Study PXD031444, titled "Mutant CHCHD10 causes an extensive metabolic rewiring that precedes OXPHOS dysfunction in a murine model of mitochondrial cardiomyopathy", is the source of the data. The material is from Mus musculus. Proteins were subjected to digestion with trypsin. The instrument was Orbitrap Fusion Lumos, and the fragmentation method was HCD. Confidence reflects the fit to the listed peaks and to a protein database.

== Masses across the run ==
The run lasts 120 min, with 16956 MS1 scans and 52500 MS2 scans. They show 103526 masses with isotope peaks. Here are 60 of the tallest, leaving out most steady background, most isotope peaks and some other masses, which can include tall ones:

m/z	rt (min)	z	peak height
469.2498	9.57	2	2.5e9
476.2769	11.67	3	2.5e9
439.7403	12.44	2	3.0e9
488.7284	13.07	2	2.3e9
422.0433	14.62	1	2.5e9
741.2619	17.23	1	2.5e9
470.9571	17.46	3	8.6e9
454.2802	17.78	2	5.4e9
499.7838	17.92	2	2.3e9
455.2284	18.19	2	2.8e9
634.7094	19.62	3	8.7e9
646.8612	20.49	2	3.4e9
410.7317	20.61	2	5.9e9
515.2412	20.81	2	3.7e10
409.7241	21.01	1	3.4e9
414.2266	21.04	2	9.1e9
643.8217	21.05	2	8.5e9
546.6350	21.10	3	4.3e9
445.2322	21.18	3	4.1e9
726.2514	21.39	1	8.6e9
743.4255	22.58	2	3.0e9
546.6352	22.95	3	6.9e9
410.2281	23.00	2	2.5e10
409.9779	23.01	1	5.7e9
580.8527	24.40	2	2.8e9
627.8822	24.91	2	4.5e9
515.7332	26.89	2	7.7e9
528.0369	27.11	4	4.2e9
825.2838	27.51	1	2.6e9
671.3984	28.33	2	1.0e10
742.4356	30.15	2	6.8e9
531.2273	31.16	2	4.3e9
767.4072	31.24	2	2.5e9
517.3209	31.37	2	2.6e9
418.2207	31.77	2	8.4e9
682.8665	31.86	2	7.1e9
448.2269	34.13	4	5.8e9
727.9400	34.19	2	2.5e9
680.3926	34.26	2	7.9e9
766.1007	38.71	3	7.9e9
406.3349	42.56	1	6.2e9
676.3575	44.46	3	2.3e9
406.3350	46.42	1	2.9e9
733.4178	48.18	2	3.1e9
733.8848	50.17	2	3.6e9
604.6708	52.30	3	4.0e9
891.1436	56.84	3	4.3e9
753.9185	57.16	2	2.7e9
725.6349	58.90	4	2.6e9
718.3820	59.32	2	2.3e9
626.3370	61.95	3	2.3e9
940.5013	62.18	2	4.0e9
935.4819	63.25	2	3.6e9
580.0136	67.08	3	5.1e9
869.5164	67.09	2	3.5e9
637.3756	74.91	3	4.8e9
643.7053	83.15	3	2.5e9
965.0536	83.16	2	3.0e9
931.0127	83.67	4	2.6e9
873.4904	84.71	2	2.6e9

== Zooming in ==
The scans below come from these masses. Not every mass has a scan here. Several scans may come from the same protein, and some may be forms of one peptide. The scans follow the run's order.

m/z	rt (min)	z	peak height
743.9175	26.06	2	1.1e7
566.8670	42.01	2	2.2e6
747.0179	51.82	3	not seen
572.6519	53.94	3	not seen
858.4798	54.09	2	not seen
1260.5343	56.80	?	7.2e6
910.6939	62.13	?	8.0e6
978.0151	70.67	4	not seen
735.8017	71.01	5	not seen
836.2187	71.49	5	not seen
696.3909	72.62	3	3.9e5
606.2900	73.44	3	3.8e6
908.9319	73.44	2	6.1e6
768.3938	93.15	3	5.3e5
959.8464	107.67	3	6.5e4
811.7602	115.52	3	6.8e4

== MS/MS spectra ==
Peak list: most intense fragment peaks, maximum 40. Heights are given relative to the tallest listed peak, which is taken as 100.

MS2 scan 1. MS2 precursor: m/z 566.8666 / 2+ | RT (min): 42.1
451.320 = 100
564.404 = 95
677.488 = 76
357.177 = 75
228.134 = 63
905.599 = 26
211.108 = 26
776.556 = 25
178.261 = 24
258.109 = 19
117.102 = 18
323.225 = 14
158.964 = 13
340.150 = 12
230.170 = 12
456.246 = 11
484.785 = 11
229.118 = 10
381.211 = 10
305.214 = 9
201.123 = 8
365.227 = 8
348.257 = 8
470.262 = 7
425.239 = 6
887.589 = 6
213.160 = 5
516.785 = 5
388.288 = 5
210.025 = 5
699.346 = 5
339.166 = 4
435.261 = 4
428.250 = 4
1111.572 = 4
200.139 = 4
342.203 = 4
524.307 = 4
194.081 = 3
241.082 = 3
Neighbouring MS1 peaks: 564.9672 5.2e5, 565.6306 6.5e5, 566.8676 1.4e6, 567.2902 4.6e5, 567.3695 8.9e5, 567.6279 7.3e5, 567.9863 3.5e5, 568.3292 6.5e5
Annotation: 451.32: y1 +K[TMTpro], 564.40: y2 +L, 677.49: y3 +L, 776.56: y4 +V, 905.60: y5 +E, 228.13: b2 +VQ, 357.18: b3 +E, 456.25: b4 +V, 887.59: y5-H2O, 211.11: b2-NH3, 339.17: b3-H2O, 340.15: b3-NH3, 200.14: a2, 428.25: a4, 201.12: int. EV-CO, 213.16: int. VL, 229.12: int. EV, 258.11: int. QE, 342.20: int. EVL, 470.26: int. QEVL, 305.21: whole tag
Best hit: VQEVLLK[TMTpro] (confident)

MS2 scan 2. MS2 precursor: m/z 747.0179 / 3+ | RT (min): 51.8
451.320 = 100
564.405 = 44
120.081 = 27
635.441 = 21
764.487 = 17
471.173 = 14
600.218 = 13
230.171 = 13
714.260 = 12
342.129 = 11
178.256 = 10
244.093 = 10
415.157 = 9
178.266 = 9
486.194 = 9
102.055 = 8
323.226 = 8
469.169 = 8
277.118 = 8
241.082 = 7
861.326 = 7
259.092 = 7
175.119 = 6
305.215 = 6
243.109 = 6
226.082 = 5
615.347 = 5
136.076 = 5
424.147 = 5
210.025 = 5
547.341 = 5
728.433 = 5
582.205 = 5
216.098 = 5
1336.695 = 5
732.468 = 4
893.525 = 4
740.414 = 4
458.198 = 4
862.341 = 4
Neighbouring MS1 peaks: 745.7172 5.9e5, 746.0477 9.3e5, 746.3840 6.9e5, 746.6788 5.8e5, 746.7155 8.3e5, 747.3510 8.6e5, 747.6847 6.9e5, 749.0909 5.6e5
Annotation: 451.32: y1 +K[TMTpro], 564.41: y2 +I, 635.44: y3 +A, 764.49: y4 +E, 893.53: y5 +E, 244.09: b2 +NE, 415.16: b4 +NG, 486.19: b5 +A, 226.08: b2-H2O, 469.17: b5-NH3, 216.10: a2, 458.20: a5, 241.08: int. EE-H2O, 243.11: int. NGA, 259.09: int. EE, 277.12: int. FE, 342.13: int. PED, 471.17: int. PEDE, 600.22: int. PEDEE, 714.26: int. PEDEEN, 102.06: immonium E, 120.08: immonium F, 305.22: whole tag
Best hit: NENGAPEDEENFEEAIK[TMTpro] (confident)

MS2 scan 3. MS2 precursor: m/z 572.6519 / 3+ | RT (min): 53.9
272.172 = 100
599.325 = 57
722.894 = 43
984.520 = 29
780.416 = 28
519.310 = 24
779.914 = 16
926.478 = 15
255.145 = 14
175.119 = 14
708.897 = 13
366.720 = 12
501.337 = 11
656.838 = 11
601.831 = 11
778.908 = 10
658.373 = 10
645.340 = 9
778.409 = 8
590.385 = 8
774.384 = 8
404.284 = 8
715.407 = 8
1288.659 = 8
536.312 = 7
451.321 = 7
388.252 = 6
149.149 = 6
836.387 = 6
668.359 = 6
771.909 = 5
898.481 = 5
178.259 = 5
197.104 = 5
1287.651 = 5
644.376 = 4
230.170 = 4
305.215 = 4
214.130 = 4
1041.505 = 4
Annotation: 175.12: y1 +R, 272.17: y2 +P, 645.34: y5 +MIE, 774.38: y6 +E, 984.52: y8 +PL, 599.33: y10++ +GR, 656.84: y11++ +N[Deamidated], 404.28: b1 +[TMTpro]-V, 519.31: b2 +N[Deamidated], 366.72: b4++ +GR, 536.31: b7++ +PLE, 601.83: b8++ +M, 658.37: b9++ +I, 722.89: b10++ +E, 255.15: y2-NH3, 715.41: b4-NH3, 214.13: int. GR, 305.22: whole tag
Best hit: [TMTpro]-VN[Deamidated]GRPLEMIEPR (confident)

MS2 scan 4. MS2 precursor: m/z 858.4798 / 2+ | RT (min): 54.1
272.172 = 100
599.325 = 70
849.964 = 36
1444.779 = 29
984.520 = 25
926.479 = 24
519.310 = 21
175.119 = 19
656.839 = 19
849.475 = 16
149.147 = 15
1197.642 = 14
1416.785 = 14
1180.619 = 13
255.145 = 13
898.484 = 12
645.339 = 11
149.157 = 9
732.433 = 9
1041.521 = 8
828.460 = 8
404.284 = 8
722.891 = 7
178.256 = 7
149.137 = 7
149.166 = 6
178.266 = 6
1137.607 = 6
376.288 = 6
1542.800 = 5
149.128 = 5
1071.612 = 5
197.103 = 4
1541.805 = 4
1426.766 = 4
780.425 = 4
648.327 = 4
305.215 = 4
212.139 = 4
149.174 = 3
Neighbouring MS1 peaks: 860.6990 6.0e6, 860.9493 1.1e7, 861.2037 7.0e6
The same neutral mass as scan 3, at another charge and at about the same time. Recurring here: that scan's b2, b10++, y1, y2, y5, y8, y10++ and y11++.
Annotation: 175.12: y1 +R, 272.17: y2 +P, 645.34: y5 +MIE, 984.52: y8 +PLE, 1197.64: y10 +GR, 599.33: y10++, 656.84: y11++ +N[Deamidated], 404.28: b1 +[TMTpro]-V, 519.31: b2 +N[Deamidated], 732.43: b4 +GR, 1071.61: b7 +PLE, 1444.78: b10 +MIE, 722.89: b10++, 255.15: y2-NH3, 1180.62: y10-NH3, 648.33: y11-NH3++, 1426.77: b10-H2O, 376.29: a1, 1416.79: a10, 849.48: prec-H2O++, 849.96: prec-NH3++, 305.22: whole tag
Best hit: [TMTpro]-VN[Deamidated]GRPLEMIEPR (confident)

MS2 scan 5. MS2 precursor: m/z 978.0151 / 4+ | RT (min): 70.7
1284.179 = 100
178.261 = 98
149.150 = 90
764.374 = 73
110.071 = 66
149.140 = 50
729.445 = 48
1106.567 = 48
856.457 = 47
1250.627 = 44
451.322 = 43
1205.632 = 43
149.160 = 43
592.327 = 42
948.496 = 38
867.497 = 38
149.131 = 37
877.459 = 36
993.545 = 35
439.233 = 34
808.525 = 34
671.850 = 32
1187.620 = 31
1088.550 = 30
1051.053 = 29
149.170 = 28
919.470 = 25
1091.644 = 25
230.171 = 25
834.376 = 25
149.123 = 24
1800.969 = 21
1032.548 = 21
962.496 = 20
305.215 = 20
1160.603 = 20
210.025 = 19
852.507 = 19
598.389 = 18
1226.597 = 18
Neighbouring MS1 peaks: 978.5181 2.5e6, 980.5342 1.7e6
Annotation: 451.32: y1 +K[TMTpro], 598.39: y2 +F, 808.53: y4 +PI, 1091.64: y7 +PGE, 729.45: y10++ +PLR, 867.50: y12++ +FE, 993.55: y14++ +HD, 1051.05: y15++ +D, 1284.18: y19++, 856.46: y19+++, 592.33: b3 +[TMTpro]-TAD, 764.37: b5 +GD, 877.46: b6 +L, 948.50: b7 +A, 1106.57: b9 +GT, 1205.63: b10 +V, 671.85: b11++ +H, 962.50: b16++, 1226.60: b20++, 1187.62: b10-H2O, 110.07: immonium H, 305.22: whole tag
Best hit: [TMTpro]-TADGDLAGTVHPQLQDHDFEPLRPGEPIFK[TMTpro] (confident)

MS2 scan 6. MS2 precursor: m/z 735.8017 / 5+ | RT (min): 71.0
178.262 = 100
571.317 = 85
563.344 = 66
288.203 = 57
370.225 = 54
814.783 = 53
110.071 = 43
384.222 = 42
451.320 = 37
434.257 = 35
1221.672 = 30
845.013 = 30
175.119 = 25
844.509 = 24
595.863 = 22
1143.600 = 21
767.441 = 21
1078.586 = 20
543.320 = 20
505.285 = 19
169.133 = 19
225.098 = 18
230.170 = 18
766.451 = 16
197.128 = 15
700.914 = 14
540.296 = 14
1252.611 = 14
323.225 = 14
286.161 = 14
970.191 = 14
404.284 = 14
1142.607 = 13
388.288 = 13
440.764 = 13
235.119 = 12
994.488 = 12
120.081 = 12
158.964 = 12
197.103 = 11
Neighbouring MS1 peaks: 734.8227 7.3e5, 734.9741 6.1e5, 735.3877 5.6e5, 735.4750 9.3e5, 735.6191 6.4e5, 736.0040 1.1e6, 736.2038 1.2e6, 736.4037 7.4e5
Annotation: 175.12: y1 +R, 288.20: y2 +L, 595.86: y7++, 844.51: y11++, 563.34: y11+++, 1221.67: y18++, 814.78: y18+++, 970.19: y22+++, 434.26: b1 +[TMTpro]-E, 571.32: b2 +H, 286.16: b2++, 767.44: b4 +PV, 384.22: b4++, 440.76: b5++ +I, 505.29: b6++ +E, 994.49: b15++, 700.91: y9-H2O++, 1078.59: b7-H2O, 543.32: a2, 169.13: int. PV-CO, 197.10: int. SH-CO, 197.13: int. PV, 225.10: int. SH, 235.12: int. HP, 110.07: immonium H, 120.08: immonium F, 845.01: y11++ M+1
Best hit: [TMTpro]-EHPVIESHPDNALEDLRLDK[TMTpro]PFPELR (fairly confident)

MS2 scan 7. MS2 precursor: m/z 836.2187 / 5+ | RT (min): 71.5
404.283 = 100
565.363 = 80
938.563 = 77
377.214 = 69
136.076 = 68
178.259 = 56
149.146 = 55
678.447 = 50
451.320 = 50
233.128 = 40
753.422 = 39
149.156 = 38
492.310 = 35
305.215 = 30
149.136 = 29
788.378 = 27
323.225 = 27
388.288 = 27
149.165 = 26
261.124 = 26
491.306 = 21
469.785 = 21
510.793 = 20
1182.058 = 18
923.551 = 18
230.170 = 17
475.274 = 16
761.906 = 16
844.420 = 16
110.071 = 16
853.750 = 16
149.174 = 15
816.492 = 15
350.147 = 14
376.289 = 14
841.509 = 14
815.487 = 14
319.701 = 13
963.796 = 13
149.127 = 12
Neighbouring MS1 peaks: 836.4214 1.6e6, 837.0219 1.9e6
Annotation: 451.32: y1 +K[TMTpro], 565.36: y2 +N, 678.45: y3 +L, 841.51: y4 +Y, 938.56: y5 +P, 469.79: y5++, 404.28: b1 +[TMTpro]-V, 319.70: b3++ +PH, 753.42: b4 +D, 377.21: b4++, 475.27: b6++ +PV, 510.79: b7++ +A, 1182.06: b18++, 788.38: b18+++, 853.75: b20+++ +PV, 376.29: a1, 233.13: int. PY-CO, 261.12: int. PY, 350.15: int. PHD, 110.07: immonium H, 136.08: immonium Y, 305.22: whole tag
Best hit: [TMTpro]-VPHDPVALEEHFRDDDEGPVSNQGYMPYLNK[TMTpro] (fairly confident)

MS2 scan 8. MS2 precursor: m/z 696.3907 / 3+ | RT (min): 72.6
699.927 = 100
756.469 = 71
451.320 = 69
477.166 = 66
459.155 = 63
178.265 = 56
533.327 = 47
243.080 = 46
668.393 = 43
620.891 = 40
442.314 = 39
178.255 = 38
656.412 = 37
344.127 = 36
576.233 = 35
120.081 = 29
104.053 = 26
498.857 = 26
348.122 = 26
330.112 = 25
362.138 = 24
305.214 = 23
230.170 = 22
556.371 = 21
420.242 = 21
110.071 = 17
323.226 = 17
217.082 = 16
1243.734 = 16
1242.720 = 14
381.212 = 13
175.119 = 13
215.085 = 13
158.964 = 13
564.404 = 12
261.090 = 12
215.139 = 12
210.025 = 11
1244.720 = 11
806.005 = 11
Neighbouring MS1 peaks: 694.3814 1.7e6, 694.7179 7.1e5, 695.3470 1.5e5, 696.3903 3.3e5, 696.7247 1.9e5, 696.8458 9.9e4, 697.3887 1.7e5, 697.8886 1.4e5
Annotation: 451.32: y1 +K[TMTpro], 442.31: y2++ +K[TMTpro], 498.86: y3++ +I, 556.37: y4++ +D, 620.89: y5++ +E, 656.41: y6++ +A, 699.93: y7++ +S, 756.47: y8++ +L, 806.01: y9++ +V, 261.09: b2 +[Acetyl]-SM, 362.14: b3 +T, 477.17: b4 +D, 576.23: b5 +V, 243.08: b2-H2O, 344.13: b3-H2O, 459.16: b4-H2O, 217.08: int. TD, 330.11: int. MTD-H2O, 348.12: int. MTD, 104.05: immonium M, 305.21: whole tag
Best hit: [Acetyl]-SMTDVLSAEDIK[TMTpro]K[TMTpro] (confident)

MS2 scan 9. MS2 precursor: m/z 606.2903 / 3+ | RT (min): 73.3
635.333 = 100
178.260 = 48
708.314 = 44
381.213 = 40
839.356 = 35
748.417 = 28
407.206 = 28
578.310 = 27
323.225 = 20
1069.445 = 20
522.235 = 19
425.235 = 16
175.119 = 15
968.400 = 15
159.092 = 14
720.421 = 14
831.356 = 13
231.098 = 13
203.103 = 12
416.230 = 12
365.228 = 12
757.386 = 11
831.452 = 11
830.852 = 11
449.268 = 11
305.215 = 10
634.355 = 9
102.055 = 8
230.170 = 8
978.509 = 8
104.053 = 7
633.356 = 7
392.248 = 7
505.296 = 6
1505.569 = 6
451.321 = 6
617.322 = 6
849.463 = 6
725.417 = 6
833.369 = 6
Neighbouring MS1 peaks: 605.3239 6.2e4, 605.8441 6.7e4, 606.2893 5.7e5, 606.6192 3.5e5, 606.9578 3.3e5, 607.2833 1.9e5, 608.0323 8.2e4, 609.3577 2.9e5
Annotation: 175.12: y1 +R, 407.21: y3 +TM, 522.24: y4 +D, 708.31: y5 +W, 839.36: y6 +M, 968.40: y7 +E, 1069.45: y8 +T, 392.25: b1 +[TMTpro]-S, 449.27: b2 +G, 578.31: b3 +E, 635.33: b4 +G, 748.42: b5 +I, 849.46: b6 +T, 978.51: b7 +E, 617.32: b4-H2O, 831.45: b6-H2O, 720.42: a5, 203.10: int. TE-CO, 231.10: int. TE, 102.06: immonium E, 104.05: immonium M, 159.09: immonium W, 305.22: whole tag
Best hit: [TMTpro]-SGEGITEMWDTMR (confident)

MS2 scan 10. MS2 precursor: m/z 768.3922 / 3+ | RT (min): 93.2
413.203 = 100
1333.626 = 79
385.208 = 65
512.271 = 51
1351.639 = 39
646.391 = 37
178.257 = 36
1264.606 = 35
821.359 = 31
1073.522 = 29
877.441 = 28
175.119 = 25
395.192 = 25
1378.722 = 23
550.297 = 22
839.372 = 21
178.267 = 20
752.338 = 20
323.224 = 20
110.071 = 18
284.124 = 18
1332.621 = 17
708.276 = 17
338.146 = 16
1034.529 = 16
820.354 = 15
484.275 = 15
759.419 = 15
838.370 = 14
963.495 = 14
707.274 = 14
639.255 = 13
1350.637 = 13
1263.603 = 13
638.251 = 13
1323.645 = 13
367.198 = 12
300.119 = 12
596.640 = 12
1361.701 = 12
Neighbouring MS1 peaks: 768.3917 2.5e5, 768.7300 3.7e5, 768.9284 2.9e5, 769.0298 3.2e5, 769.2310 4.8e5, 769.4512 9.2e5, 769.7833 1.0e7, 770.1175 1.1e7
Annotation: 175.12: y1 +R, 550.30: y4 +LFD, 877.44: b12++
Best hit: [TMTpro]-VTRVEFEELC[Carbamidomethyl]ADLFDR (tentative)

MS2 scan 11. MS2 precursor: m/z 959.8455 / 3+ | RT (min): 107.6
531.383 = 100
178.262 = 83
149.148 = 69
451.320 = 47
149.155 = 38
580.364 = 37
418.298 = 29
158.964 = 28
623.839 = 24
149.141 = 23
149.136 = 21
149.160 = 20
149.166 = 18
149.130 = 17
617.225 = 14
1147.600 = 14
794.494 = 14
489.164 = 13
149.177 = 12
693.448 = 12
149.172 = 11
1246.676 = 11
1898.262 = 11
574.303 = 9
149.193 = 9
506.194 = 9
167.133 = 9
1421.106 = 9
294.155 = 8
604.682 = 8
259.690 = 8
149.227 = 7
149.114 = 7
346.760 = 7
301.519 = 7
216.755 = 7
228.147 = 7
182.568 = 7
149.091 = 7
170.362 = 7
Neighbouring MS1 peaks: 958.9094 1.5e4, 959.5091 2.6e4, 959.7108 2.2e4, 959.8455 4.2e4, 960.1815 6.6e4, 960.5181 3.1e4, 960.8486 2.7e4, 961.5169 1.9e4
Annotation: 451.32: y1 +K[TMTpro], 580.36: y2 +E, 693.45: y3 +L, 794.49: y4 +T, 418.30: b1 +[TMTpro]-L, 531.38: b2 +I, 1147.60: b7, 1246.68: b8 +V, 489.16: int. PEM[Oxidation]D, 617.23: int. PEM[Oxidation]DQ
Best hit: [TMTpro]-LIPEM[Oxidation]DQVFTEVEMTTLEK[TMTpro] (fairly confident)

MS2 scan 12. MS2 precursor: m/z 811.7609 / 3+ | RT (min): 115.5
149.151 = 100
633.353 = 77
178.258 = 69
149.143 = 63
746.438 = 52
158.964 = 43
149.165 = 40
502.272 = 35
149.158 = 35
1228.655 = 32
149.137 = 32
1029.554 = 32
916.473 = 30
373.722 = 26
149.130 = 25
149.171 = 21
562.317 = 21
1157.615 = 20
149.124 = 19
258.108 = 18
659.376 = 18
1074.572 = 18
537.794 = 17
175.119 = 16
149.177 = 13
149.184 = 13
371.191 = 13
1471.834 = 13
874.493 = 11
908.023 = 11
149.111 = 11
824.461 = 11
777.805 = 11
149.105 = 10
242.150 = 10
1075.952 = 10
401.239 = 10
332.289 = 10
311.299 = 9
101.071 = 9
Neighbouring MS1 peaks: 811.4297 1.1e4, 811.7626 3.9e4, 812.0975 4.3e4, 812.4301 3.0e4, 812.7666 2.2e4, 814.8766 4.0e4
Annotation: 175.12: y1 +R, 659.38: y5, 916.47: y7 +EQ, 1029.55: y8 +L, 1157.62: y9 +Q, 1228.66: y10 +A, 562.32: b2 +[TMTpro]-EQ, 633.35: b3 +A, 746.44: b4 +L, 874.49: b5 +Q, 1074.57: b7 +EA, 371.19: int. LQE, 101.07: immonium Q
Best hit: [TMTpro]-EQALQEAMAQLEQLELER (confident)

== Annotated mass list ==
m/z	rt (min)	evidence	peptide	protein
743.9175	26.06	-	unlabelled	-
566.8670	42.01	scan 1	VQEVLLK[TMTpro]	Hyou1
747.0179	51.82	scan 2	NENGAPEDEENFEEAIK[TMTpro]	Nae1
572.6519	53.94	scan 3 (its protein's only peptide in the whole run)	[TMTpro]-VN[Deamidated]GRPLEMIEPR	Rps16 (rests on one peptide)
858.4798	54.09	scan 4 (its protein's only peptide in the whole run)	[TMTpro]-VN[Deamidated]GRPLEMIEPR	Rps16 (rests on one peptide)
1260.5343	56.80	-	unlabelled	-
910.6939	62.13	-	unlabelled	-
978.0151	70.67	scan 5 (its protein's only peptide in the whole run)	[TMTpro]-TADGDLAGTVHPQLQDHDFEPLRPGEPIFK[TMTpro]	Acy3 (rests on one peptide)
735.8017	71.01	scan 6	[TMTpro]-EHPVIESHPDNALEDLRLDK[TMTpro]PFPELR	Nae1
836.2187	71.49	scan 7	[TMTpro]-VPHDPVALEEHFRDDDEGPVSNQGYMPYLNK[TMTpro]	Swap70
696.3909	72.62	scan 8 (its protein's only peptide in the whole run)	[Acetyl]-SMTDVLSAEDIK[TMTpro]K[TMTpro]	Pvalb (rests on one peptide)
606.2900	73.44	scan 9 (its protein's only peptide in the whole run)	[TMTpro]-SGEGITEMWDTMR	Mmaa (rests on one peptide)
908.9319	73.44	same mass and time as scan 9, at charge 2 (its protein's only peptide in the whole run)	[TMTpro]-SGEGITEMWDTMR	Mmaa (rests on one peptide)
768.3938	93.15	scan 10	[TMTpro]-VTRVEFEELC[Carbamidomethyl]ADLFDR (uncertain)	Hyou1, if the peptide is right
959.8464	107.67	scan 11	[TMTpro]-LIPEM[Oxidation]DQVFTEVEMTTLEK[TMTpro]	Hyou1
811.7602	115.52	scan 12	[TMTpro]-EQALQEAMAQLEQLELER	Swap70

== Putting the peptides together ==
- Scans 1 and 11: 2 peptides of Hypoxia up-regulated protein 1 (Hyou1, Q9JKR6). These scans cover residues 392-398 and 841-859 of its 999 residues. Scan 10 may belong here too.
- Scans 2 and 6: 2 peptides of NEDD8-activating enzyme E1 regulatory subunit (Nae1, Q8VBW6). These scans cover residues 168-193 and 254-270 of its 534 residues.
- Scans 7 and 12: 2 peptides of Switch-associated protein 70 (Swap70, Q6A028). These scans cover residues 45-75 and 493-510 of its 585 residues.